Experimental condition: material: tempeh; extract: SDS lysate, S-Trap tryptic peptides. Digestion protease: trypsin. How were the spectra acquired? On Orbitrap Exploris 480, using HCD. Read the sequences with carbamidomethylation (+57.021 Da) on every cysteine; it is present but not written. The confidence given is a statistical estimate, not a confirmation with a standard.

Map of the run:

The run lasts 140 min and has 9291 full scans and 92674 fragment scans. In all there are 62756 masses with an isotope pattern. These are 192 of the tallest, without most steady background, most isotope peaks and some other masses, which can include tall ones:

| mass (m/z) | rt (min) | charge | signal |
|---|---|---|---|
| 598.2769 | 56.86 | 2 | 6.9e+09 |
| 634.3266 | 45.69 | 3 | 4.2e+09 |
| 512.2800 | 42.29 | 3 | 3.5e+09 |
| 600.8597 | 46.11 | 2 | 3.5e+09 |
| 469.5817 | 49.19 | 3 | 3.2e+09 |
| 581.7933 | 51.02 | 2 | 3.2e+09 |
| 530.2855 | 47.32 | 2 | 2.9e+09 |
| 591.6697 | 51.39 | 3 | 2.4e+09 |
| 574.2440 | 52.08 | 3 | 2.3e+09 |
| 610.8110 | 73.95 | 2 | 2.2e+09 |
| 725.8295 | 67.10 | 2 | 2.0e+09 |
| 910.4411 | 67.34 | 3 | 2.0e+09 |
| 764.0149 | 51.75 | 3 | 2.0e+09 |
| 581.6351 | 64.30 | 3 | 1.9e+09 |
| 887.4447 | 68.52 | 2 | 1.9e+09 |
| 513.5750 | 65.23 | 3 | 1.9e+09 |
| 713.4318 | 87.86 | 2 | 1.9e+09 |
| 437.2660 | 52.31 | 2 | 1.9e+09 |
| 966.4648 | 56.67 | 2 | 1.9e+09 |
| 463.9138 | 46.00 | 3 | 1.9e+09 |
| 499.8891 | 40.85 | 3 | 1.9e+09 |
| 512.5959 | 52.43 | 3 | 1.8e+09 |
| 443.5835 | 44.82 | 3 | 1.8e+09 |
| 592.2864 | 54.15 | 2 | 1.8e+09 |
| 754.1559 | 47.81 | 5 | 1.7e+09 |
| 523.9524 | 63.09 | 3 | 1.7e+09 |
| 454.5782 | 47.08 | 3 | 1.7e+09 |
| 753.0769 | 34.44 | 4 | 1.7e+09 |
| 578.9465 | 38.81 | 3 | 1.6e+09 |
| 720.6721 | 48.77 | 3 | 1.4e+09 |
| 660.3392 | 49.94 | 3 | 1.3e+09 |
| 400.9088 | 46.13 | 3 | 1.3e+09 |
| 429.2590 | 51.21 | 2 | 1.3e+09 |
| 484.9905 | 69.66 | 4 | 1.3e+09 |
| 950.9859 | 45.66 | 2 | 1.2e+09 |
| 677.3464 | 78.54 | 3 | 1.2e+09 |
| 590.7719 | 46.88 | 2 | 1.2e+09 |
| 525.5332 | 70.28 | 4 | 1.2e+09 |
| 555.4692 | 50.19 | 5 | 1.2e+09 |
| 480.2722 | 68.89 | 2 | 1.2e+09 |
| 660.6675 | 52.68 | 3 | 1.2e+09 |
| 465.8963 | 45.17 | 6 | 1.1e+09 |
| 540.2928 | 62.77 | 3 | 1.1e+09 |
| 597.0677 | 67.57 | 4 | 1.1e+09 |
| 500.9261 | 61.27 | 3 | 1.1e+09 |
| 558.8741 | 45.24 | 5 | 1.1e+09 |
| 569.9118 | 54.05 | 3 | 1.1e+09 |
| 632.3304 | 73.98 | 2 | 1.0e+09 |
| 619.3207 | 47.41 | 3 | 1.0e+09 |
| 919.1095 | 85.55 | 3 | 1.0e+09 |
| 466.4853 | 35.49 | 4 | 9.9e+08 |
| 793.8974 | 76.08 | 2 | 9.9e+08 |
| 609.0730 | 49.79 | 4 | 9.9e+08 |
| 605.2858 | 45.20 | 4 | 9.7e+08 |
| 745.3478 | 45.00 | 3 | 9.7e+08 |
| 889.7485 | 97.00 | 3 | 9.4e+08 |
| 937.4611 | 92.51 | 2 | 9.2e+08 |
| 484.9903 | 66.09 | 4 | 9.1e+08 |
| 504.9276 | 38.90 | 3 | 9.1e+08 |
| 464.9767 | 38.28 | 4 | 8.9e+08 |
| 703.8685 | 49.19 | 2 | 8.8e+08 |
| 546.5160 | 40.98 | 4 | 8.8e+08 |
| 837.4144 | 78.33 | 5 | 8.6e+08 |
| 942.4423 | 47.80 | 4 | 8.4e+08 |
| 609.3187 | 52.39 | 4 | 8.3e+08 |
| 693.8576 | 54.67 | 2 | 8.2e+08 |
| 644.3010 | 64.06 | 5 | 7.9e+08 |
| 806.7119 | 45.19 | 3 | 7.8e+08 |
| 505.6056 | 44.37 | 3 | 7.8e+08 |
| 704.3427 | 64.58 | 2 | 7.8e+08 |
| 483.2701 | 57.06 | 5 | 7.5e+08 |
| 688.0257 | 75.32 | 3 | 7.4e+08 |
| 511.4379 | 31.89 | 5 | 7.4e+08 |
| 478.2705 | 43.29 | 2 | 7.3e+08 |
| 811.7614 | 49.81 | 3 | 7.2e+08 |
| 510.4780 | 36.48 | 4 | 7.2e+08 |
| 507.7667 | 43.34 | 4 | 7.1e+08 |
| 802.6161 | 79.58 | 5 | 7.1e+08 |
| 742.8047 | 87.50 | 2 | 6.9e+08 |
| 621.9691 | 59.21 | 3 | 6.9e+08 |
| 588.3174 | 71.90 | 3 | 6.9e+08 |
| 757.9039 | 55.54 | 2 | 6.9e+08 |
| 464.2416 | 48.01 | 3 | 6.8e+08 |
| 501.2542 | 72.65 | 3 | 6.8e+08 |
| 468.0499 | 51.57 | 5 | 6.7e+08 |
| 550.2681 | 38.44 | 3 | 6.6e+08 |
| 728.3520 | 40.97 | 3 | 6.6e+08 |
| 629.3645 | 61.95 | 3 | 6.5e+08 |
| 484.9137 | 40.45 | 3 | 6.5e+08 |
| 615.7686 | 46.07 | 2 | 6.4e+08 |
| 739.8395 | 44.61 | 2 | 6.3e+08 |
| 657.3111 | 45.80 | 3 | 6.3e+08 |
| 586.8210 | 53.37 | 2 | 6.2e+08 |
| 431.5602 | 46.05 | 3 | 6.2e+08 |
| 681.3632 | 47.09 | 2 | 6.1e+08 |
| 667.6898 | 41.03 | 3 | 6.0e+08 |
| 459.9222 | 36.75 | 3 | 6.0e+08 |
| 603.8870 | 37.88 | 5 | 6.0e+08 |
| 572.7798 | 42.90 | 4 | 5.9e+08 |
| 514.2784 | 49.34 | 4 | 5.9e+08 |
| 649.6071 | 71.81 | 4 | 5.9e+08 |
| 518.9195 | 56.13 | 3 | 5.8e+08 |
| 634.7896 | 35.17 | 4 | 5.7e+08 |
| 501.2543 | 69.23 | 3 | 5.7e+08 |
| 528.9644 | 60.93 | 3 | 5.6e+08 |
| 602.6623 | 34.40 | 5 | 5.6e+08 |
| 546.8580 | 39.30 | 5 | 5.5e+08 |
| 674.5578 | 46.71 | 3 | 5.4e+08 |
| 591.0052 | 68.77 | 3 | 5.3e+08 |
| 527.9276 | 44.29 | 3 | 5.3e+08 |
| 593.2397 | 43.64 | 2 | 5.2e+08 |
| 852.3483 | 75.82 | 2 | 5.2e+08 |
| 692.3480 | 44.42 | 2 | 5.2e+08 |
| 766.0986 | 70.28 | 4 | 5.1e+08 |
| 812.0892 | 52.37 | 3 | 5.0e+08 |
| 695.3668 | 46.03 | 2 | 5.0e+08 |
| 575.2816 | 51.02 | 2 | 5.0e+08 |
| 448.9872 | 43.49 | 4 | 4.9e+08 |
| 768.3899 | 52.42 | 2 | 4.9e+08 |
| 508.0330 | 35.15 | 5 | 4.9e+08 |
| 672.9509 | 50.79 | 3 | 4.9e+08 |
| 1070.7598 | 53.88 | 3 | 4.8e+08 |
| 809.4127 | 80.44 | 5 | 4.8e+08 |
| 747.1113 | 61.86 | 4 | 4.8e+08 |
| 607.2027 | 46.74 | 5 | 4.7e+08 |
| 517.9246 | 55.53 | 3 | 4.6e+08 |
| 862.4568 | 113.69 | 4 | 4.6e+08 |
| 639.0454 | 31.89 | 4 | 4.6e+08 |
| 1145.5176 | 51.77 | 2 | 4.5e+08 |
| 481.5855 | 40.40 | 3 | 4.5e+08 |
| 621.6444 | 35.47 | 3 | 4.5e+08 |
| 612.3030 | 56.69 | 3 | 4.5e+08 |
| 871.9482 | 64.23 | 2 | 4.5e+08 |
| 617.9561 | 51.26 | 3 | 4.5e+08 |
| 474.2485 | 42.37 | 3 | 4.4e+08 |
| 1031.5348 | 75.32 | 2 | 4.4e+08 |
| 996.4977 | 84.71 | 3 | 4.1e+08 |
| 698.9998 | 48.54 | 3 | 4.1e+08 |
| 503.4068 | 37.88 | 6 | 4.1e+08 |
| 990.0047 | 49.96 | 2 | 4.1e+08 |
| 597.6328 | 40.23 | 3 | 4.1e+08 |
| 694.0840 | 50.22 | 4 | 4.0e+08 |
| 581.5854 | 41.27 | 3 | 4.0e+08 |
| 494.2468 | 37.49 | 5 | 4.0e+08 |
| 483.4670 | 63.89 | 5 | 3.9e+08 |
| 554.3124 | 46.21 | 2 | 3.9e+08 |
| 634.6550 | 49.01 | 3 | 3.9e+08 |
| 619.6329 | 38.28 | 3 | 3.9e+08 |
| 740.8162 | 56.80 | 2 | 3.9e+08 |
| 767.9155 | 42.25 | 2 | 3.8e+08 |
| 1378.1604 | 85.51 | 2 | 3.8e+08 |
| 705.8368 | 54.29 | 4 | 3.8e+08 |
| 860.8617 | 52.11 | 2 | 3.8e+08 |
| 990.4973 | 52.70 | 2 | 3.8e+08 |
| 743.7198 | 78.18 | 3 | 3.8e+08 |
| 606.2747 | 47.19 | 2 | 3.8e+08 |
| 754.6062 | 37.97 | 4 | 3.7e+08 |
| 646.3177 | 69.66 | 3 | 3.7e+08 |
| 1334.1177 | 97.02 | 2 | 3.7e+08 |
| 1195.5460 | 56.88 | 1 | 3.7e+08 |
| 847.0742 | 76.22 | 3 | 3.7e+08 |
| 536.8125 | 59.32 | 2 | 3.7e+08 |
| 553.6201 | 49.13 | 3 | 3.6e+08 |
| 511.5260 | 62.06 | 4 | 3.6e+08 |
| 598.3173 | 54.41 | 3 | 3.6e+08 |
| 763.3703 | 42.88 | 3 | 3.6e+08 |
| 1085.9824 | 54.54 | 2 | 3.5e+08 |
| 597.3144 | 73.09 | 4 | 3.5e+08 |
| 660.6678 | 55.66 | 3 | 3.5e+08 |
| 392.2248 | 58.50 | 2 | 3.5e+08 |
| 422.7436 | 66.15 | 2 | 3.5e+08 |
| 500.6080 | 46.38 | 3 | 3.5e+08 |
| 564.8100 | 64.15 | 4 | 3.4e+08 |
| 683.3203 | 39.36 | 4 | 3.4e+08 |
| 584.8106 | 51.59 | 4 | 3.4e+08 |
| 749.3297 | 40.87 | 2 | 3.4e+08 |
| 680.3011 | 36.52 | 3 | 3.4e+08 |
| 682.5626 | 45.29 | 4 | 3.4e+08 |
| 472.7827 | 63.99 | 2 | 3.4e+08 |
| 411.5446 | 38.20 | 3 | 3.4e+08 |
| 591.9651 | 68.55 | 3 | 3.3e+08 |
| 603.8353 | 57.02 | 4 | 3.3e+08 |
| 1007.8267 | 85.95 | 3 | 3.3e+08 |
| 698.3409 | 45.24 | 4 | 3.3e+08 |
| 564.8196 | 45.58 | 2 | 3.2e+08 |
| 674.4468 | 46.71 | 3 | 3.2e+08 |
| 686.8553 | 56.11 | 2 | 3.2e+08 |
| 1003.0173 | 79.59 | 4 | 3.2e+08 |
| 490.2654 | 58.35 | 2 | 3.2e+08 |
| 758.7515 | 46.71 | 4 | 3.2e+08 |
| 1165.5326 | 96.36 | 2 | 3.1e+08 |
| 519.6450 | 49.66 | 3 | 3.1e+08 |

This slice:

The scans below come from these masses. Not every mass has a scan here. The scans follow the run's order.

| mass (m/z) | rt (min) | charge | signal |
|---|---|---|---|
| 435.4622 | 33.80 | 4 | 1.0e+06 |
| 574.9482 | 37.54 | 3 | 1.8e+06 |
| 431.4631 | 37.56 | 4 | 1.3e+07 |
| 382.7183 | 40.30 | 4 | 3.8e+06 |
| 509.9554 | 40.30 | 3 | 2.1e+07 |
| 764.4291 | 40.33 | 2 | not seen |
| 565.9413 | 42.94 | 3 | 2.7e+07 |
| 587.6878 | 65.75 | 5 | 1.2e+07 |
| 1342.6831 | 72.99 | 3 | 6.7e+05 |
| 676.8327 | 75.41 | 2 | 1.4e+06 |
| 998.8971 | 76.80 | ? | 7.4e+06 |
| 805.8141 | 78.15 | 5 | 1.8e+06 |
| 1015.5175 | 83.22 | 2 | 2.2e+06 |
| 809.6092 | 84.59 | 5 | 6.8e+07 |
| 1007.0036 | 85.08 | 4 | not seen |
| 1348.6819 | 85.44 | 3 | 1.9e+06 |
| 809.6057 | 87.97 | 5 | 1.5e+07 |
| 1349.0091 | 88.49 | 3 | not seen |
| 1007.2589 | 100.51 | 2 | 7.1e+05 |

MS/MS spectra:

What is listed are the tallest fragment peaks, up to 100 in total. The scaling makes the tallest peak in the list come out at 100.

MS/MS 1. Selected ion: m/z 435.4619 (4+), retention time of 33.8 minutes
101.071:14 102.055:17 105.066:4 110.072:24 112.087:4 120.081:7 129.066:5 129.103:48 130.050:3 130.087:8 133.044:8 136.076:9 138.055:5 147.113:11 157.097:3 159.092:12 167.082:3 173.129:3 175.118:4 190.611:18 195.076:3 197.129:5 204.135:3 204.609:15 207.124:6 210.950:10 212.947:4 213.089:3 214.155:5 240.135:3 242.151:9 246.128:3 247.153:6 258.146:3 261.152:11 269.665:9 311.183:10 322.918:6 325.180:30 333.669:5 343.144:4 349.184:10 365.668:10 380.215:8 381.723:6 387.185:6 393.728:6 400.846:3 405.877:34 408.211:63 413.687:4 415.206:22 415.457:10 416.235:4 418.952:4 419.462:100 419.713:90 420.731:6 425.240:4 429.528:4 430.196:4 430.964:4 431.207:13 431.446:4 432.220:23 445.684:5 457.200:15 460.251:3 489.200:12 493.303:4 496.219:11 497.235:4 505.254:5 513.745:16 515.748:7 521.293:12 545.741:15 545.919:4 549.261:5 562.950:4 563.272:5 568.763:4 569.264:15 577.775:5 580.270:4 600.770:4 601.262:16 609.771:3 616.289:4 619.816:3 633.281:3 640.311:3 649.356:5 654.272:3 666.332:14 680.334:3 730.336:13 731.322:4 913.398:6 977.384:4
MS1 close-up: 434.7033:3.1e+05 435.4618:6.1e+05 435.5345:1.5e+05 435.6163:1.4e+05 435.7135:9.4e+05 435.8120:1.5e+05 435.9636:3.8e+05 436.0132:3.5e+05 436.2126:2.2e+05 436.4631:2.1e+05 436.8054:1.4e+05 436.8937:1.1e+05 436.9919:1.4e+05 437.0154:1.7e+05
Assignments: y1+ = 175.118, y3+ = 349.184, y4+ = 496.219, y5+ = 633.281, y6+ = 730.336, y6++ = 365.668, y7++ = 445.684, y8+ = 977.384, y8++ = 489.200, y9++ = 545.741, y10++ = 609.771, b4+ = 408.211, b4++ = 204.609, b5+ = 521.293, b5++ = 261.152, b6+ = 649.356, b6++ = 325.180, b7++ = 381.723, b8++ = 425.240, b9++ = 505.254, b11+++ = 415.206, y4-CH4SO+ = 432.220, y6-CH4SO+ = 666.332, y6-CH4SO++ = 333.669, y7-CH4SO++ = 413.687, y8-CH4SO+ = 913.398, y8-CH4SO++ = 457.200, y9-CH4SO++ = 513.745, y10-CH4SO++ = 577.775, y10-H2O++ = 600.770, y10-NH3++ = 601.262, b8-H2O++ = 416.235, a4+ = 380.215, a5+ = 493.303, p-CH4SO++++ = 419.462, p-H2O++++ = 430.964, p-NH3++++ = 431.207, Q immonium = 101.071, H immonium = 110.072, R-NH3 immonium = 112.087, C(cam) immonium = 133.044, p-CH4SO++++ isotope = 419.713
Top hit: GRGHLQISCPHM(ox)SSR (confidence 99%)

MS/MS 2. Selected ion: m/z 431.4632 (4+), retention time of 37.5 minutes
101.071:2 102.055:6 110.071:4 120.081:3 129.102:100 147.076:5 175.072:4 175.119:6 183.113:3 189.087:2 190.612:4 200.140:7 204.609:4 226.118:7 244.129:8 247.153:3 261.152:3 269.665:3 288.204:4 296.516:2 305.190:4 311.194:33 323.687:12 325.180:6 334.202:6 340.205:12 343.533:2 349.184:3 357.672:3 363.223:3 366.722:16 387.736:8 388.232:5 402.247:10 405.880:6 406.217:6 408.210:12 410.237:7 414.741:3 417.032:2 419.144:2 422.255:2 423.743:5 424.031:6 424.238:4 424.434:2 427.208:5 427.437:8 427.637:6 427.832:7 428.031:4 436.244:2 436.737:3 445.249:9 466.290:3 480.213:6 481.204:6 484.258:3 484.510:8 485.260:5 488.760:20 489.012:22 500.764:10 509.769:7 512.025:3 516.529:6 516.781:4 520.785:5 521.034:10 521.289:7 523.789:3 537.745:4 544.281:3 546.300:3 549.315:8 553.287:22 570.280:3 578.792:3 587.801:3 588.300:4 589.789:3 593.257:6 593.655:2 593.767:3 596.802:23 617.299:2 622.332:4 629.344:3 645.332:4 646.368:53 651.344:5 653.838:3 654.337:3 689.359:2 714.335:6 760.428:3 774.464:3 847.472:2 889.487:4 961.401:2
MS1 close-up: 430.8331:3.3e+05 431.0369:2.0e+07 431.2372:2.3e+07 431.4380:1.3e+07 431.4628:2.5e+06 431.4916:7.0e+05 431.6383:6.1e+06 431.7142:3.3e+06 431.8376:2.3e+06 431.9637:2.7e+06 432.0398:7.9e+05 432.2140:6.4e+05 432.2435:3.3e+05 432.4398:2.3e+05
Relative to scan 1, this peptide measures about 15.99 Da lighter. Recurring here: scan 1's b4+, b4++, b5++, b6++, y1+ and y3+. Shifted by that mass, divided by the ion's charge: that scan's y6+ to 714.335, y6++ to 357.672, y8+ to 961.401, y8++ to 481.204, y9++ to 537.745.
Assignments: y1+ = 175.119, y3+ = 349.184, y6+ = 714.335, y6++ = 357.672, y8+ = 961.401, y8++ = 481.204, y9++ = 537.745, b4+ = 408.210, b4++ = 204.609, b5++ = 261.152, b6++ = 325.180, y10-NH3++ = 593.257, p-NH3++++ = 427.208, Q immonium = 101.071, H immonium = 110.071
Top hit: GRGHLQISCPHMSSR (confidence 85%)

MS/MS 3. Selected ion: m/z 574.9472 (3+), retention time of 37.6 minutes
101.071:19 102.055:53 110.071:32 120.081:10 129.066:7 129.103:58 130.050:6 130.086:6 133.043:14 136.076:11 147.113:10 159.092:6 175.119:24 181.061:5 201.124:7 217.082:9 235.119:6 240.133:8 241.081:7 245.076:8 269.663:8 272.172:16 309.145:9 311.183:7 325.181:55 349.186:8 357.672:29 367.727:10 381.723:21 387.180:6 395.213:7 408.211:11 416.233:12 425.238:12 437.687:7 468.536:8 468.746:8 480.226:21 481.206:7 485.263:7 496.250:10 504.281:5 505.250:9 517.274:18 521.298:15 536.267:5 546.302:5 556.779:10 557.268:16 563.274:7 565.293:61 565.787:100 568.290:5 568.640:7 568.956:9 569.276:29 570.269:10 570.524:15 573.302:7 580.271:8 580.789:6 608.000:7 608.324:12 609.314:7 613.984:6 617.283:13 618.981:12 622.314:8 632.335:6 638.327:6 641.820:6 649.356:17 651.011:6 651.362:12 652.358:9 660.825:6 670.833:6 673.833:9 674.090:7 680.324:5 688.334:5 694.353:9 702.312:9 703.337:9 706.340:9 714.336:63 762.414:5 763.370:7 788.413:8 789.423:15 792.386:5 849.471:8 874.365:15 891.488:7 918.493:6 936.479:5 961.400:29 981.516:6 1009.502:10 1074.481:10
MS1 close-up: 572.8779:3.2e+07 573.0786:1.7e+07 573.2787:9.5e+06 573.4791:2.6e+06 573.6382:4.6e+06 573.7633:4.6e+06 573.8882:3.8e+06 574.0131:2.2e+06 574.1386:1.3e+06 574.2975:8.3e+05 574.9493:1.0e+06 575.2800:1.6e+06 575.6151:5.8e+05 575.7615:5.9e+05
The same neutral mass as scan 2, in a different charge state and at about the same time. Recurring here: scan 2's b4+, b6++, y1+, y3+, y6+, y6++, y8+ and y8++.
Assignments: y1+ = 175.119, y3+ = 349.186, y4+ = 480.226, y5+ = 617.283, y5++ = 309.145, y6+ = 714.336, y6++ = 357.672, y7+ = 874.365, y7++ = 437.687, y8+ = 961.400, y8++ = 481.206, y9+ = 1074.481, b4+ = 408.211, b5+ = 521.298, b6+ = 649.356, b6++ = 325.181, b7++ = 381.723, b8+ = 849.471, b8++ = 425.238, b9+ = 1009.502, b9++ = 505.250, b11++ = 622.314, b8-H2O++ = 416.233, b9-H2O++ = 496.250, p-NH3+++ = 569.276, Q immonium = 101.071, H immonium = 110.071, C(cam) immonium = 133.043
Top hit: GRGHLQISCPHMSSR (confidence 99%)

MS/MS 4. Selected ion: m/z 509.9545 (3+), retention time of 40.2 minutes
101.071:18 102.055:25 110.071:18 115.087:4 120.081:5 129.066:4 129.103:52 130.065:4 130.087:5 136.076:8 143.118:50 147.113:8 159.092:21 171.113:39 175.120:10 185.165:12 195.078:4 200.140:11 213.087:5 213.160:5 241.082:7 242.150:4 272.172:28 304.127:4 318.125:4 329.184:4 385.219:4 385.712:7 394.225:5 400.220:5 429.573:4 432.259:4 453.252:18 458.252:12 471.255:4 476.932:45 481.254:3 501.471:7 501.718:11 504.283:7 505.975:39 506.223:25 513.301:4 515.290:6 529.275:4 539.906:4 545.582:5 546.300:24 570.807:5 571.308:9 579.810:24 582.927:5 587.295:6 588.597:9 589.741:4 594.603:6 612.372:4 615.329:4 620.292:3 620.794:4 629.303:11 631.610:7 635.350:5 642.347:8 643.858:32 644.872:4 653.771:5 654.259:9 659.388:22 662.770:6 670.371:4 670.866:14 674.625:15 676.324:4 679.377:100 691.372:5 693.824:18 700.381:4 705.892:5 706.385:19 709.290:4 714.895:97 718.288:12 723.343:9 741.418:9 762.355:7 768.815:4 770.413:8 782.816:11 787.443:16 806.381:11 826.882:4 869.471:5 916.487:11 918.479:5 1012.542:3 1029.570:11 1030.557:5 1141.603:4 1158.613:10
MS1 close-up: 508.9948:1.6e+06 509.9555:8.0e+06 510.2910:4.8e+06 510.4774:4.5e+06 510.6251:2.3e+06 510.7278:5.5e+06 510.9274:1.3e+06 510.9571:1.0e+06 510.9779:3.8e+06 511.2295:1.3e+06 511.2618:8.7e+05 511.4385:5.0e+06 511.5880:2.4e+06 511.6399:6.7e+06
Assignments: y1+ = 147.113, y3+ = 432.259, y4+ = 546.300, y5+ = 659.388, y6+ = 787.443, y6++ = 394.225, y7+ = 916.487, y8+ = 1029.570, y8++ = 515.290, y9+ = 1158.613, y9++ = 579.810, y10++ = 643.858, y10+++ = 429.573, y11++ = 679.377, y11+++ = 453.252, y12++ = 714.895, y12+++ = 476.932, b2+ = 171.113, b3+ = 242.150, b6+ = 612.372, b7+ = 741.418, b8+ = 869.471, b12++ = 691.372, y1-H2O+ = 129.103, y1-NH3+ = 130.087, y4-NH3+ = 529.275, y6-NH3+ = 770.413, y6-H2O++ = 385.219, y6-NH3++ = 385.712, y8-NH3+ = 1012.542, y9-H2O++ = 570.807, y10-NH3++ = 635.350, y11-H2O++ = 670.371, y11-NH3++ = 670.866, y12-H2O++ = 705.892, y12-NH3++ = 706.385, a2+ = 143.118, p-NH3+++ = 504.283, int AK = 200.140, int AKE = 329.184, int AAKE = 400.220, Q immonium = 101.071, E immonium = 102.055
Top hit: VAAKELEQLNREK (confidence 99%)

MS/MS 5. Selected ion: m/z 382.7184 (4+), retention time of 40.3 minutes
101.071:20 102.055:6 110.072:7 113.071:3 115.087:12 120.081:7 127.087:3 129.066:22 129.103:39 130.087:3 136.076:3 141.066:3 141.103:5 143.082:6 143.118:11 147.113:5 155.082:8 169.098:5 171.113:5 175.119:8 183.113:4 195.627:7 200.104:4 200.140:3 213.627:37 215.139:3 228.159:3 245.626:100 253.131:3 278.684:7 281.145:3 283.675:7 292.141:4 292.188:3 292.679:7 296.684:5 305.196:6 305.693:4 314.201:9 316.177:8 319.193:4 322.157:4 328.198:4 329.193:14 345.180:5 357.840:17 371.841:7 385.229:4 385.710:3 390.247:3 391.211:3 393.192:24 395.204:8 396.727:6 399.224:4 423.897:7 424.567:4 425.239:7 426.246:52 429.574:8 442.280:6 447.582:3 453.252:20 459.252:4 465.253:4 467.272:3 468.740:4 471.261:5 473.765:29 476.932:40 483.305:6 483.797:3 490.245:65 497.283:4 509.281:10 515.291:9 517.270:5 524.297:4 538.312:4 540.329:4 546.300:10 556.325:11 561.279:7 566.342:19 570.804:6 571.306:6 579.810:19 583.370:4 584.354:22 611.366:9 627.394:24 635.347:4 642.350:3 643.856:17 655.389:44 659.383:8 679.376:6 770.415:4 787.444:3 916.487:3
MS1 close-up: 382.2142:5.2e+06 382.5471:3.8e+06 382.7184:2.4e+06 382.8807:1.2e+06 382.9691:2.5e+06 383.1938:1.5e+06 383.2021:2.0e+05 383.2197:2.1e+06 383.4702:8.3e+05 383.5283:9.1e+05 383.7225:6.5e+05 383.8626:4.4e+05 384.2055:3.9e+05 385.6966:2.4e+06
The same neutral mass as scan 4, at another charge and at about the same time. Shared peaks include that scan's y7+, y8++, y9++, y10++, y10+++, y11++, y11+++ and y12+++.
Assignments: y1+ = 147.113, y4+ = 546.300, y5+ = 659.383, y6+ = 787.444, y7+ = 916.487, y8++ = 515.291, y9++ = 579.810, y10++ = 643.856, y10+++ = 429.574, y11++ = 679.376, y11+++ = 453.252, y12+++ = 476.932, b2+ = 171.113, y1-H2O+ = 129.103, y1-NH3+ = 130.087, y6-NH3+ = 770.415, y6-NH3++ = 385.710, y9-H2O++ = 570.804, y10-NH3++ = 635.347, a2+ = 143.118, Q immonium = 101.071, E immonium = 102.055, y9-H2O++ isotope = 571.306
Top hit: VAAKELEQLNREK (confidence 99%)
Likely interfering peptide: GGLRVTAPAM(ox)R (3+, m/z 382.21): y1+ = 175.119, y2+ = 322.157, y3+ = 393.192, b5+ = 483.305, y4+ = 490.245, y5+ = 561.279, b6+ = 584.354, b7+ = 655.389

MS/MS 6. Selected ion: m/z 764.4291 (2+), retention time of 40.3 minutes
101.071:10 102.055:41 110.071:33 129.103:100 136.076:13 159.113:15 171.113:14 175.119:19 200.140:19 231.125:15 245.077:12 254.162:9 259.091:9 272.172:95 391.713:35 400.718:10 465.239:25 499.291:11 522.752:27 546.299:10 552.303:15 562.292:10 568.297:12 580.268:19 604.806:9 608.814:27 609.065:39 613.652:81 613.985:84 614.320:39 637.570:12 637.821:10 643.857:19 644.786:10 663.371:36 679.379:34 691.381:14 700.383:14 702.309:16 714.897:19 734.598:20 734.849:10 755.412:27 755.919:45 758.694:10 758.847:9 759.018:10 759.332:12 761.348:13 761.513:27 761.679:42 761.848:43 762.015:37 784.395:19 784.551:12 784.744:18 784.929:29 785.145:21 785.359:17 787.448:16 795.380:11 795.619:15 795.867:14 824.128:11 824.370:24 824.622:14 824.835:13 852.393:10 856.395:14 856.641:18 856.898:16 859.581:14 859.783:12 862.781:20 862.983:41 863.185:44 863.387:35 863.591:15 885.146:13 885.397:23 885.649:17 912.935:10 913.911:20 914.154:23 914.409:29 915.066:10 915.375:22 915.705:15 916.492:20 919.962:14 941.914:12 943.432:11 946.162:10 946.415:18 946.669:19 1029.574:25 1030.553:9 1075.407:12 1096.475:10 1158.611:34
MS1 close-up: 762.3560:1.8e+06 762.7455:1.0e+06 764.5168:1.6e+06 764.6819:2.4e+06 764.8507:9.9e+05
Same neutral mass as scan 5, in a different charge state and at about the same time. Shared peaks include that scan's b2+, y4+, y6+, y7+, y10++ and y11++.
Assignments: y4+ = 546.299, y6+ = 787.448, y7+ = 916.492, y8+ = 1029.574, y9+ = 1158.611, y10++ = 643.857, y11++ = 679.379, y12++ = 714.897, b2+ = 171.113, b5+ = 499.291, b12++ = 691.381, y1-H2O+ = 129.103, p-NH3++ = 755.919, Q immonium = 101.071, E immonium = 102.055
Top hit: VAAKELEQLNREK (confidence 90%)

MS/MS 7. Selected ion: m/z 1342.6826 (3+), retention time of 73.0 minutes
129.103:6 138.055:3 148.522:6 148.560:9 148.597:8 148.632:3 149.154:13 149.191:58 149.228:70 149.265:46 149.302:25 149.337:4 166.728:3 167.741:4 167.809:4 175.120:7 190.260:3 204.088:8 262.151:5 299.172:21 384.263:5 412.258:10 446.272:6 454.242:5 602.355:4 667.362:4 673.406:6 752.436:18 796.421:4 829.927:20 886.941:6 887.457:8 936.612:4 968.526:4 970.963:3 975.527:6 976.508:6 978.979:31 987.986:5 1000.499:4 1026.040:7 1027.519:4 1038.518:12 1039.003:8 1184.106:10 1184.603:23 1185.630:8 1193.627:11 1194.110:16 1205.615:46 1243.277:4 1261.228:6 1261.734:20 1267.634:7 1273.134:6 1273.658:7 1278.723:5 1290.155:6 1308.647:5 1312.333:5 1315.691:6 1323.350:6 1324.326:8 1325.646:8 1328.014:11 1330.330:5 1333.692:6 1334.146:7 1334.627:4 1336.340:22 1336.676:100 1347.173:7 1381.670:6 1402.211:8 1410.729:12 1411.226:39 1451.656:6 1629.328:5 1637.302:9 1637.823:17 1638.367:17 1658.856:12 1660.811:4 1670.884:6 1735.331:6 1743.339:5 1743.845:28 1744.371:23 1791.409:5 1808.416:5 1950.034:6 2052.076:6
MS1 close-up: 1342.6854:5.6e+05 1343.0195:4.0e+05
Assignments: y1+ = 175.120, y2+ = 262.151, y4+ = 446.272, y6+ = 602.355, y7+ = 673.406, y11+ = 1205.615, y12+ = 1333.692, y12++ = 667.362, y15+ = 1658.856, y15++ = 829.927, y25++ = 1381.670, y29++ = 1637.823, y31++ = 1743.845, b3+ = 299.172, b4+ = 412.258, b7+ = 752.436, b21++ = 1184.603, b23++ = 1290.155, b24++ = 1347.173, b25++ = 1411.226, y12-H2O+ = 1315.691, y31-NH3++ = 1735.331, b25-H2O++ = 1402.211, a4+ = 384.263, p-H2O+++ = 1336.676, int PNNK = 454.242
Top hit: LNALKPDNRIESEGGFIETWN(-nh3)PNNKPFQCAGVALSR (confidence 20%); or LNALKPDN(-nh3)RIESEGGFIETWNPNNKPFQCAGVALSR (confidence 10%)
The peaks do not settle the modification site.

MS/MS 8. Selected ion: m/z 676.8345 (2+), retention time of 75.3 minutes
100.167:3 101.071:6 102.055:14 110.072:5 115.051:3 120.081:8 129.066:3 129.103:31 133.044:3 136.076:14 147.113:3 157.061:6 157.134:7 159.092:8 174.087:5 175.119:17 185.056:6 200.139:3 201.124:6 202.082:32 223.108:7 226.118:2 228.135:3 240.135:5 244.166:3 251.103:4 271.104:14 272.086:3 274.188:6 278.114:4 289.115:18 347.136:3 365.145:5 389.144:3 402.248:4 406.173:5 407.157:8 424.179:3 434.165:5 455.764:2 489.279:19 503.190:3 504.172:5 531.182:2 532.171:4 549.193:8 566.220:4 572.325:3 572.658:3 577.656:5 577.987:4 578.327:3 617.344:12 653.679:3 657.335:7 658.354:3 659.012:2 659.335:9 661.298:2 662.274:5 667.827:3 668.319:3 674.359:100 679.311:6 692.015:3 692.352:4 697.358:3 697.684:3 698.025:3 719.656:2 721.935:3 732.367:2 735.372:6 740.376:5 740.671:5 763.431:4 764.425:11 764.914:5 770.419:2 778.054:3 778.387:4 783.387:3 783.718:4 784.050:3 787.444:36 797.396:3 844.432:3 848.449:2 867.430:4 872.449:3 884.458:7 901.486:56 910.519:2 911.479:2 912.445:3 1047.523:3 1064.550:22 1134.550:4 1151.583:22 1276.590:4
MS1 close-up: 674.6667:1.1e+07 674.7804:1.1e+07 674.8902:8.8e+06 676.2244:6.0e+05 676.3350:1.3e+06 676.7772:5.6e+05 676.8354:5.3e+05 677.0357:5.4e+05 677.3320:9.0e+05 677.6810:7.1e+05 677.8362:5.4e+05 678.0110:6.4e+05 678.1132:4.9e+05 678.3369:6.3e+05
Assignments: y1+ = 175.119, y2+ = 274.188, y3+ = 402.248, y4+ = 489.279, y5+ = 617.344, y6+ = 674.359, y7+ = 787.444, y8+ = 901.486, y9+ = 1064.550, y10+ = 1151.583, b2+ = 202.082, b3+ = 289.115, b5+ = 566.220, b6+ = 679.311, y6-NH3+ = 657.335, y7-NH3+ = 770.419, y8-NH3+ = 884.458, y9-NH3+ = 1047.523, y10-NH3+ = 1134.550, b2-NH3+ = 185.056, b3-H2O+ = 271.104, b3-NH3+ = 272.086, b4-H2O+ = 434.165, b5-NH3+ = 549.193, b6-H2O+ = 661.298, b6-NH3+ = 662.274, a2+ = 174.087, p-H2O++ = 667.827, p-NH3++ = 668.319, int NL-CO = 200.139, int SY-CO = 223.108, int NL = 228.135, int SY = 251.103, int YN = 278.114, int NSY-H2O = 347.136, int NSY = 365.145, Q immonium = 101.071, Y immonium = 136.076
Top hit: SNSYNLGQSQVR (confidence 99%)

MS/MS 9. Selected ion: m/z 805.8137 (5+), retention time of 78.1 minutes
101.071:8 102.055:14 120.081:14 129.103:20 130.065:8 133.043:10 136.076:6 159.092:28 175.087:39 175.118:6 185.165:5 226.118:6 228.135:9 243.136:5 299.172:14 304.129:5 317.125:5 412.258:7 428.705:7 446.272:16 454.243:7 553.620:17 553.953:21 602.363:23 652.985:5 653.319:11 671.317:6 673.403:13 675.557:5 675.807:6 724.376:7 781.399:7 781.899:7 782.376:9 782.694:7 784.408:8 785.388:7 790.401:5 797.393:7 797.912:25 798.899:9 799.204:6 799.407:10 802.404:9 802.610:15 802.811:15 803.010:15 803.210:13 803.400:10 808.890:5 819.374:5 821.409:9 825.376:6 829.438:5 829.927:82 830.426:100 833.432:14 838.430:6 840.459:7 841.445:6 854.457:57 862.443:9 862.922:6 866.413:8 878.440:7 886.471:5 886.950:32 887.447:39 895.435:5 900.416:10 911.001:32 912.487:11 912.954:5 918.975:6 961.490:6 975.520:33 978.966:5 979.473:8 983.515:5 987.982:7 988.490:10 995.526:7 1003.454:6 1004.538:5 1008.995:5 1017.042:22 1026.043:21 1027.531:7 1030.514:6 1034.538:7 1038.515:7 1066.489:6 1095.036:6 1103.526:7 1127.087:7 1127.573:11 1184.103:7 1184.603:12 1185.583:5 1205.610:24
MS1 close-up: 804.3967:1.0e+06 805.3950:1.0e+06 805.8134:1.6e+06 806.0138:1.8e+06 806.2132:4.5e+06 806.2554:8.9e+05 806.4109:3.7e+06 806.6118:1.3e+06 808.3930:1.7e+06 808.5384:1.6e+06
Assignments: y1+ = 175.118, y4+ = 446.272, y6+ = 602.363, y7+ = 673.403, y8+ = 833.432, y9+ = 961.490, y11+ = 1205.610, y13++ = 724.376, y14++ = 781.399, y15++ = 829.927, y15+++ = 553.620, y16++ = 886.950, y18++ = 1030.514, y19++ = 1095.036, b2+ = 228.135, b3+ = 299.172, b4+ = 412.258, b16++ = 862.443, b17++ = 918.975, b18++ = 983.515, b21++ = 1184.103, y15-NH3++ = 821.409, y16-NH3++ = 878.440, p-NH3^5 = 802.404, int PNNK = 454.243, Q immonium = 101.071, E immonium = 102.055, F immonium = 120.081, C(cam) immonium = 133.043, W immonium = 159.092, y15+++ isotope = 553.953, y14++ isotope = 781.899, p-NH3^5 isotope = 802.610, p-NH3^5 2nd isotope = 802.811, p-NH3^5 3rd isotope = 803.010, y15++ isotope = 830.426, y16++ isotope = 887.447, b21++ isotope = 1184.603
Top hit: LNALKPDNRIES(-h2o)EGGFIETWNPNNKPFQCAGVALSR (confidence 15%); or LNALKPD(-h2o)NRIESEGGFIETWNPNNKPFQCAGVALSR (confidence 10%); or LNALKPDNRIESE(-h2o)GGFIETWNPNNKPFQCAGVALSR (confidence 5%); or LNALKPDNRIE(-h2o)SEGGFIETWNPNNKPFQCAGVALSR (confidence 5%)
The peaks do not settle the modification site.

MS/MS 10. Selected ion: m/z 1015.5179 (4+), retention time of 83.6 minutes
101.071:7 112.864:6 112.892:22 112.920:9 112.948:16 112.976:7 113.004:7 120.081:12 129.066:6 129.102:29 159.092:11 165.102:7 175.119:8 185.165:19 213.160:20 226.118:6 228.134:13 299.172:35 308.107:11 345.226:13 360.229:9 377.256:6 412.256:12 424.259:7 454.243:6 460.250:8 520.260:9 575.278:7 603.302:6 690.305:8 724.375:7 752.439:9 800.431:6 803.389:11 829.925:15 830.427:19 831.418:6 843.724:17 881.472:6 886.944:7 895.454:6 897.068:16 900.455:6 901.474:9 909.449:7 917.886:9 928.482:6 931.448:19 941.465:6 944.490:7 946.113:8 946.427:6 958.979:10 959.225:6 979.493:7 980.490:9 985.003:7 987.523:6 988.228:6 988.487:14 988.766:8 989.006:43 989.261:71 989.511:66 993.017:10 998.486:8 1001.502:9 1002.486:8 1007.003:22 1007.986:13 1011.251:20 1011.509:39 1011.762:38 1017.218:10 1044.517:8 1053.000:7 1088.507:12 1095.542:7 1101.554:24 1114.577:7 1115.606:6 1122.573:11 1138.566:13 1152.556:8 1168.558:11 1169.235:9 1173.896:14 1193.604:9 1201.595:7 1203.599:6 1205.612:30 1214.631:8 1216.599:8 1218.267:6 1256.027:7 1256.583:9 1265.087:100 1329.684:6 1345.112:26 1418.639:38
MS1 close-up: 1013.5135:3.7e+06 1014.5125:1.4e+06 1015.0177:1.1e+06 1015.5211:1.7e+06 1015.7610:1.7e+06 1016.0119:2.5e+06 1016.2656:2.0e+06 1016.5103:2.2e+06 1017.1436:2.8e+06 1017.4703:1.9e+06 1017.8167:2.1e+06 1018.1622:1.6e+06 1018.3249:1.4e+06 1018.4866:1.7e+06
Assignments: y1+ = 175.119, y11+ = 1205.612, y11++ = 603.302, y13++ = 724.375, y15++ = 829.925, y16++ = 886.944, y31+++ = 1173.896, y32+++ = 1216.599, b2+ = 228.134, b3+ = 299.172, b4+ = 412.256, b7+ = 752.439, b24+++ = 909.449, p-NH3++++ = 1011.251, Q immonium = 101.071, F immonium = 120.081, W immonium = 159.092, y15++ isotope = 830.427, p-NH3++++ isotope = 1011.509, p-NH3++++ 2nd isotope = 1011.762
Top hit: LNALKPDNRIESEGGFIETW(ox)NPNNKPFQCAGVALSR (confidence 30%); or LNALKP(ox)DNRIESEGGFIETWNPNNKPFQCAGVALSR (confidence 5%)
The peaks do not settle the modification site.

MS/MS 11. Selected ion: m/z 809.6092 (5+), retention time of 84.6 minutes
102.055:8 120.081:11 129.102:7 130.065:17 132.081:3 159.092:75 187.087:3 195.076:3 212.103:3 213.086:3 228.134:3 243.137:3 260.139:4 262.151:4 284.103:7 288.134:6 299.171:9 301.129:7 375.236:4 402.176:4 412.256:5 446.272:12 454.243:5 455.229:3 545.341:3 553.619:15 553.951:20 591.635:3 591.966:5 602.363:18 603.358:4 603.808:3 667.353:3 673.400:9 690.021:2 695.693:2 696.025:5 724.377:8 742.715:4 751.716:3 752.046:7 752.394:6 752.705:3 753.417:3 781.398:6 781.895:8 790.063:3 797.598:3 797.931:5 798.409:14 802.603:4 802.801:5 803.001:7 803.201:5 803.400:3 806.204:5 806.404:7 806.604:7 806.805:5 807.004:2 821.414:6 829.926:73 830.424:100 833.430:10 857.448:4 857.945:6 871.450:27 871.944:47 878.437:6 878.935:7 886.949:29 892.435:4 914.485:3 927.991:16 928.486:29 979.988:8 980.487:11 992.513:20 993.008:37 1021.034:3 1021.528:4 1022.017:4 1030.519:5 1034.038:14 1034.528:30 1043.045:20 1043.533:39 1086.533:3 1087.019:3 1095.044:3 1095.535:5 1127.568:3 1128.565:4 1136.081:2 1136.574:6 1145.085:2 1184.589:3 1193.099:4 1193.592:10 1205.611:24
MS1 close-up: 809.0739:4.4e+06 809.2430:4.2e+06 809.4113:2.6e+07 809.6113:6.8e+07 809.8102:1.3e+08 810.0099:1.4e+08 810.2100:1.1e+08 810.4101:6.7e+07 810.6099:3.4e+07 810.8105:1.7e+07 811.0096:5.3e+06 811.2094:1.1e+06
Assignments: y2+ = 262.151, y3+ = 375.236, y4+ = 446.272, y5+ = 545.341, y6+ = 602.363, y7+ = 673.400, y8+ = 833.430, y11+ = 1205.611, y12++ = 667.353, y13++ = 724.377, y14++ = 781.398, y15++ = 829.926, y15+++ = 553.619, y16++ = 886.949, y16+++ = 591.635, y17++ = 979.988, y18++ = 1030.519, y19++ = 1095.044, b2+ = 228.134, b3+ = 299.171, b4+ = 412.256, b15++ = 798.409, b16++ = 871.944, b17++ = 928.486, b18++ = 993.008, b19++ = 1043.533, b19+++ = 696.025, b20++ = 1136.574, b21++ = 1193.592, y15-NH3++ = 821.414, y16-NH3++ = 878.437, b19-H2O++ = 1034.528, b20-H2O++ = 1127.568, b21-H2O++ = 1184.589, p-NH3^5 = 806.204, int NP = 212.103, int PD = 213.086, int TW-CO = 260.139, int TW = 288.134, int WN = 301.129, int TWN = 402.176, int PNNK = 454.243, E immonium = 102.055, F immonium = 120.081, W immonium = 159.092, y15+++ isotope = 553.951, y16+++ isotope = 591.966, y14++ isotope = 781.895, p-NH3^5 isotope = 806.404, p-NH3^5 2nd isotope = 806.604, p-NH3^5 3rd isotope = 806.805, y15++ isotope = 830.424, y16-NH3++ isotope = 878.935, y17++ isotope = 980.487
Top hit: LNALKPDN(deam)RIESEGGFIETWNPNNKPFQCAGVALSR (confidence 65%); or LNALKPDNRIESEGGFIETWNPNNKPFQCAGVALSR picked at isotope +1 (confidence 5%)

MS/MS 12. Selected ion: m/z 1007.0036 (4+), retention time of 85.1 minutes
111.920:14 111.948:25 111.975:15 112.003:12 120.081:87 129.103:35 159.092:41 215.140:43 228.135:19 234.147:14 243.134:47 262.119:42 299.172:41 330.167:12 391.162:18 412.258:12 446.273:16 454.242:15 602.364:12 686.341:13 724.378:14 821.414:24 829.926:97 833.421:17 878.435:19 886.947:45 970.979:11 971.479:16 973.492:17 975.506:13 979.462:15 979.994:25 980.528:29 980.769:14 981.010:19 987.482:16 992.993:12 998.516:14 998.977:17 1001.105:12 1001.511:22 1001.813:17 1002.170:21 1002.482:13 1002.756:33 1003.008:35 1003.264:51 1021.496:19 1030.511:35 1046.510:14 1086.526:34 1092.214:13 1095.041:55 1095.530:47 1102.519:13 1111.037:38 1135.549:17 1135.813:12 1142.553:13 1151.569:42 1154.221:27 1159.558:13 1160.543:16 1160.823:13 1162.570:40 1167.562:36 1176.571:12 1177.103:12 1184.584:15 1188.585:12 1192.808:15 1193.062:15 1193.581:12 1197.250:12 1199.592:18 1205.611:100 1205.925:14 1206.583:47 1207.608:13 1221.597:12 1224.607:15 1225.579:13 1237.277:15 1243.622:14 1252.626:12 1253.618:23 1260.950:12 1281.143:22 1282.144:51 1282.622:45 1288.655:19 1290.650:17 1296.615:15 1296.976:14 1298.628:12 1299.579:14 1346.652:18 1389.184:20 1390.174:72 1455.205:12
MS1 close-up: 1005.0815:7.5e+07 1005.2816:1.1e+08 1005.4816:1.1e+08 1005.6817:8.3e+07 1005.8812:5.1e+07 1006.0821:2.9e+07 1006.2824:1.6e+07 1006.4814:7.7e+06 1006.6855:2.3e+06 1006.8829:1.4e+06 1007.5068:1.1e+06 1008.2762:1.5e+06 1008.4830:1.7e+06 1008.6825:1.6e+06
Assignments: y4+ = 446.273, y6+ = 602.364, y8+ = 833.421, y11+ = 1205.611, y13++ = 724.378, y15++ = 829.926, y16++ = 886.947, y17++ = 979.994, y18++ = 1030.511, y19++ = 1095.041, y20++ = 1151.569, y22++ = 1253.618, y23++ = 1282.144, y25++ = 1390.174, y31+++ = 1162.570, b2+ = 228.135, b3+ = 299.172, b4+ = 412.258, b24++ = 1346.652, y11-NH3+ = 1188.585, y15-NH3++ = 821.414, y16-NH3++ = 878.435, y17-H2O++ = 970.979, y17-NH3++ = 971.479, y18-H2O++ = 1021.496, y19-NH3++ = 1086.526, p-NH3++++ = 1002.756, int IE-CO = 215.140, int IE = 243.134, int GGF = 262.119, int IES = 330.167, int EGGF = 391.162, int PNNK = 454.242, F immonium = 120.081, W immonium = 159.092, p-NH3++++ isotope = 1003.008, p-NH3++++ 2nd isotope = 1003.264
Top hit: LNALKPD(-h2o)NRIESEGGFIETWNPNNKPFQCAGVALSR (confidence 25%); or LNALKPDNRIES(-h2o)EGGFIETWNPNNKPFQCAGVALSR (confidence 20%); or LNALKPDNRIE(-h2o)SEGGFIETWNPNNKPFQCAGVALSR (confidence 20%); or LNALKPDNRIESE(-h2o)GGFIETWNPNNKPFQCAGVALSR (confidence 10%)
The peaks do not settle the modification site.

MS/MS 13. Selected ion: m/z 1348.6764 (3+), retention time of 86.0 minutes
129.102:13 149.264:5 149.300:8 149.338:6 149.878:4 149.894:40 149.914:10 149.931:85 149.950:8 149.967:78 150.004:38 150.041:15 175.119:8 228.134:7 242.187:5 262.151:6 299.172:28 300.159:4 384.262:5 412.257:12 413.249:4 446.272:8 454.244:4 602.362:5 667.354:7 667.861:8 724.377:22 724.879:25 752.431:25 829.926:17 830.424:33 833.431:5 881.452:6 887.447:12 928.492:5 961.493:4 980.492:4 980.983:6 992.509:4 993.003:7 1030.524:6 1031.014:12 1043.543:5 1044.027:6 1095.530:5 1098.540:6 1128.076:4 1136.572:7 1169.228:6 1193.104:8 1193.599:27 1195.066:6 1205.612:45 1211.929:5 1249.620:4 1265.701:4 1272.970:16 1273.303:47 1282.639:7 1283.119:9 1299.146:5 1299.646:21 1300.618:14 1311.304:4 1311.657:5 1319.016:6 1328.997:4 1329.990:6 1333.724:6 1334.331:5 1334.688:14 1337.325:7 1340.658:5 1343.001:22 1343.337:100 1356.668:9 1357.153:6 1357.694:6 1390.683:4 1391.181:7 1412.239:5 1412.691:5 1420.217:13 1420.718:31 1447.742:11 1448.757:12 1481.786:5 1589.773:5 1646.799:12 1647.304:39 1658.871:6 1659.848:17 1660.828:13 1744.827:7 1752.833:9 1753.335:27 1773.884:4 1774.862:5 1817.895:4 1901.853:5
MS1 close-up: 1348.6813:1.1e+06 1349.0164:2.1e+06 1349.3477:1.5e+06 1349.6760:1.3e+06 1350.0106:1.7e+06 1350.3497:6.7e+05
Assignments: y1+ = 175.119, y2+ = 262.151, y4+ = 446.272, y6+ = 602.362, y8+ = 833.431, y9+ = 961.493, y11+ = 1205.612, y12+ = 1333.724, y12++ = 667.354, y13+ = 1447.742, y13++ = 724.377, y15+ = 1658.871, y15++ = 829.926, y18++ = 1030.524, y29++ = 1646.799, y31++ = 1752.833, y34+++ = 1272.970, b2+ = 228.134, b3+ = 299.172, b4+ = 412.257, b7+ = 752.431, b11+ = 1265.701, b13+ = 1481.786, b17++ = 928.492, b18++ = 993.003, b19++ = 1043.543, b20++ = 1136.572, b21++ = 1193.599, b23++ = 1299.146, b25++ = 1420.217, b12-H2O+ = 1334.688, b12-H2O++ = 667.861, a4+ = 384.262, p-NH3+++ = 1343.001, int PNNK = 454.244, y13++ isotope = 724.879, y15++ isotope = 830.424, y34+++ isotope = 1273.303, b25++ isotope = 1420.718, y13+ isotope = 1448.757, y29++ isotope = 1647.304, y31++ isotope = 1753.335
Top hit: LNALKPDN(deam)RIESEGGFIETWNPNNKPFQCAGVALSR (confidence 50%); or LNALKPDNRIESEGGFIETWNPN(deam)NKPFQCAGVALSR (confidence 35%)
The peaks do not settle the modification site.

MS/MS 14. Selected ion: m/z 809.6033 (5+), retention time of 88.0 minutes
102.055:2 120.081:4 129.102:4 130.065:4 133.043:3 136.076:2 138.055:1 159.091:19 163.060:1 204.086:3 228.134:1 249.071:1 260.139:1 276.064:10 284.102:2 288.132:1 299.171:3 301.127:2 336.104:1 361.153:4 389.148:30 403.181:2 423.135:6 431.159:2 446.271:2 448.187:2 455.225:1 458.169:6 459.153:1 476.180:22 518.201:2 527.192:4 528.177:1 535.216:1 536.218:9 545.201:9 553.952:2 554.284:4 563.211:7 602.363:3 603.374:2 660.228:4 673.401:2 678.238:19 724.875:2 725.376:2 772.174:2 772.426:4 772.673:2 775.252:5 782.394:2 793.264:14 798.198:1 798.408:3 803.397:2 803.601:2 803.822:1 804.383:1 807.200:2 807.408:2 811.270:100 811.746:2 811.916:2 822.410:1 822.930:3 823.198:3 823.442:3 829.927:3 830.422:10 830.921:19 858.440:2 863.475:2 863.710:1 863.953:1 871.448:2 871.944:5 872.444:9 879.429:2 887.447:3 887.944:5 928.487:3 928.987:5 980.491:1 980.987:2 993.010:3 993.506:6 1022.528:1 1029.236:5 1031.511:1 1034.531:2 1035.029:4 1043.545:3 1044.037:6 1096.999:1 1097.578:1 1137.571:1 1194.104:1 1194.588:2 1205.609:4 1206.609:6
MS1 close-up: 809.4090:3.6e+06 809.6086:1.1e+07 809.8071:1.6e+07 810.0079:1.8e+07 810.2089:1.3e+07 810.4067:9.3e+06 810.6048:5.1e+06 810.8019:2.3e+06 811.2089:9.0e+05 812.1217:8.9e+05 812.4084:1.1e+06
Assignments: y4+ = 446.271, y6+ = 602.363, y7+ = 673.401, y11+ = 1205.609, y15++ = 829.927, b2+ = 228.134, b3+ = 299.171, b15++ = 798.408, b16++ = 871.944, b17++ = 928.487, b18++ = 993.010, b19++ = 1043.545, b19-H2O++ = 1034.531, b19-NH3++ = 1035.029, E immonium = 102.055, F immonium = 120.081, C(cam) immonium = 133.043, W immonium = 159.091, b16++ isotope = 872.444, b17++ isotope = 928.987, b18++ isotope = 993.506, b19++ isotope = 1044.037, y11+ isotope = 1206.609
Top hit: LNALKPDN(deam)RIESEGGFIETWNPNNKPFQCAGVALSR (confidence 65%); or LNALKPDNRIESEGGFIETWNPNN(deam)KPFQCAGVALSR (confidence 5%)
The peaks do not settle the modification site.

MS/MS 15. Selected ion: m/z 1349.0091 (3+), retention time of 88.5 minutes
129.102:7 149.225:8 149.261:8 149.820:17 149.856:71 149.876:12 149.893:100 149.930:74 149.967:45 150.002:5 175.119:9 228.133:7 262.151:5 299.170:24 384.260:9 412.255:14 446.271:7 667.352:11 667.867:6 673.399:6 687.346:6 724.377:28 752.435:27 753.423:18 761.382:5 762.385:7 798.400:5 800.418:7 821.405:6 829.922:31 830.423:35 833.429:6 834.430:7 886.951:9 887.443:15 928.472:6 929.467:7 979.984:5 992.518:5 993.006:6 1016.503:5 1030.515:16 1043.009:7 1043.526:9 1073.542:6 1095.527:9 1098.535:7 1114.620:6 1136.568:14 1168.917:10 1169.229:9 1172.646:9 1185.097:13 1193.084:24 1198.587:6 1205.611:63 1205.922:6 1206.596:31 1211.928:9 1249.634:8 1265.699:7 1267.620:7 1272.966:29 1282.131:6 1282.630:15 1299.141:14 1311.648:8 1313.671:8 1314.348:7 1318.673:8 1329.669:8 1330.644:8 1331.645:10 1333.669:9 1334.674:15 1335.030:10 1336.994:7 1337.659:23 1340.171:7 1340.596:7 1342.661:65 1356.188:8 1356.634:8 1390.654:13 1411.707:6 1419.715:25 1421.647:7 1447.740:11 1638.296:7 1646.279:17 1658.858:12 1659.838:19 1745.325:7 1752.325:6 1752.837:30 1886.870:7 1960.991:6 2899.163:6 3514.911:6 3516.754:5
Assignments: y1+ = 175.119, y2+ = 262.151, y4+ = 446.271, y7+ = 673.399, y8+ = 833.429, y11+ = 1205.611, y12++ = 667.352, y13+ = 1447.740, y13++ = 724.377, y15+ = 1658.858, y15++ = 829.922, y16++ = 886.951, y17++ = 979.984, y18++ = 1030.515, y23++ = 1282.131, y31++ = 1752.837, y34+++ = 1272.966, b2+ = 228.133, b3+ = 299.170, b4+ = 412.255, b7+ = 752.435, b11+ = 1265.699, b15++ = 798.400, b17++ = 928.472, b18++ = 993.006, b19++ = 1043.526, b20++ = 1136.568, b23++ = 1299.141, y15-NH3++ = 821.405, y24-H2O++ = 1337.659, y29-NH3++ = 1638.296, b12-H2O++ = 667.867, b14-NH3++ = 761.382, b21-NH3++ = 1185.097, b25-NH3++ = 1411.707, a4+ = 384.260, p-H2O+++ = 1342.661, y15++ isotope = 830.423, y8+ isotope = 834.430, y23++ isotope = 1282.630
Top hit: LNALKPDN(deam)RIESEGGFIETWNPNNKPFQCAGVALSR picked at isotope +1 (confidence 90%)

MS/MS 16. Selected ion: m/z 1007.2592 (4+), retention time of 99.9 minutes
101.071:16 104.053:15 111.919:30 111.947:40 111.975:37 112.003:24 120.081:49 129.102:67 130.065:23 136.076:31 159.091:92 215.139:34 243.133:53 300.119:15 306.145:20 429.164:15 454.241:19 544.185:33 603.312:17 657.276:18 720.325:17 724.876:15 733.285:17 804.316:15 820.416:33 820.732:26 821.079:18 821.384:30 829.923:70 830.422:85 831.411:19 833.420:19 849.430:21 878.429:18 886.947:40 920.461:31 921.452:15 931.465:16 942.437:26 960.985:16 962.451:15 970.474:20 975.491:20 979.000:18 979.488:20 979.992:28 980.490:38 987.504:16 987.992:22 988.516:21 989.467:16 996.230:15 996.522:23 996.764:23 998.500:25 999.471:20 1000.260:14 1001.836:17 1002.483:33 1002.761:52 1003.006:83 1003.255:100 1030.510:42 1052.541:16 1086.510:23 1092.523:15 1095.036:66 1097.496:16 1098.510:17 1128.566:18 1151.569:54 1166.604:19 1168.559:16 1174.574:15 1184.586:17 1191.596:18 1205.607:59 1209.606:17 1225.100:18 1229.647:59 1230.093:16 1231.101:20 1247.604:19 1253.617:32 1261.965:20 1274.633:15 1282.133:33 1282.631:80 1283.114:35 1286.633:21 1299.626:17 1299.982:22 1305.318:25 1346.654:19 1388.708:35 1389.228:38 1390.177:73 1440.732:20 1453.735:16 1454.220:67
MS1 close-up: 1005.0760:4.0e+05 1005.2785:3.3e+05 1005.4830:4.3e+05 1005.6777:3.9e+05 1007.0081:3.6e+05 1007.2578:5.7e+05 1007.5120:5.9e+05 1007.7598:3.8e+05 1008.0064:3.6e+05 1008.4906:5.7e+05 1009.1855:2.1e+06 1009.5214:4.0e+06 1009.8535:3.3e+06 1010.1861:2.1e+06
Assignments: y8+ = 833.420, y11+ = 1205.607, y11++ = 603.312, y15++ = 829.923, y16++ = 886.947, y17++ = 979.992, y18++ = 1030.510, y19++ = 1095.036, y20++ = 1151.569, y21++ = 1225.100, y22++ = 1253.617, y23++ = 1282.133, y24++ = 1346.654, y25++ = 1390.177, y31+++ = 1168.559, b8+ = 849.430, b21++ = 1184.586, y16-NH3++ = 878.429, y19-NH3++ = 1086.510, b9-NH3+ = 988.516, b11-H2O+ = 1229.647, b18-NH3++ = 975.491, p-H2O++++ = 1002.761, p-NH3++++ = 1003.006, int PNNK = 454.241, Q immonium = 101.071, F immonium = 120.081, W immonium = 159.091, y15++ isotope = 830.422, y17++ isotope = 980.490, p-NH3++++ isotope = 1003.255, y23++ isotope = 1282.631
Top hit: LN(-nh3)ALKPDNRIESEGGFIETWNPNNKPFQCAGVALSR (confidence 20%); or LNALKPDN(-nh3)RIESEGGFIETWNPNNKPFQCAGVALSR (confidence 20%)
The peaks do not settle the modification site.

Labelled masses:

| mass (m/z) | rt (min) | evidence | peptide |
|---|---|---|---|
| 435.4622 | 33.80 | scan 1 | GRGHLQISCPHM(ox)SSR |
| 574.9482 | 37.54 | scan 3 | GRGHLQISCPHMSSR |
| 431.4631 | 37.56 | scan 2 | GRGHLQISCPHMSSR |
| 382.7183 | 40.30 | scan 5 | VAAKELEQLNREK |
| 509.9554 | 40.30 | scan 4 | VAAKELEQLNREK |
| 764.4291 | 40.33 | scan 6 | VAAKELEQLNREK |
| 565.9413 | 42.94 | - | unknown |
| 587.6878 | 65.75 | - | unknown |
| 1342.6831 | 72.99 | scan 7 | LNALKPDNRIESEGGFIETWN(-nh3)PNNKPFQCAGVALSR (only a guess) |
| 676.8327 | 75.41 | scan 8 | SNSYNLGQSQVR |
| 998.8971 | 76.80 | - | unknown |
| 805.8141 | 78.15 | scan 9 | LNALKPDNRIES(-h2o)EGGFIETWNPNNKPFQCAGVALSR (only a guess) |
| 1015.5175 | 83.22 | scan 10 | LNALKPDNRIESEGGFIETW(ox)NPNNKPFQCAGVALSR (only a guess) |
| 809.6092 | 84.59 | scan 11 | LNALKPDN(deam)RIESEGGFIETWNPNNKPFQCAGVALSR (uncertain) |
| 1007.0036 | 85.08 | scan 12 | LNALKPD(-h2o)NRIESEGGFIETWNPNNKPFQCAGVALSR (only a guess) |
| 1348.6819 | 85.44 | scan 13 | LNALKPDN(deam)RIESEGGFIETWNPNNKPFQCAGVALSR (only a guess) |
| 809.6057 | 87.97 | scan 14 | LNALKPDN(deam)RIESEGGFIETWNPNNKPFQCAGVALSR (uncertain) |
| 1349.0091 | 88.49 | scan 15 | LNALKPDN(deam)RIESEGGFIETWNPNNKPFQCAGVALSR picked at isotope +1 |
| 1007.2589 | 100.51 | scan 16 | LN(-nh3)ALKPDNRIESEGGFIETWNPNNKPFQCAGVALSR (only a guess) |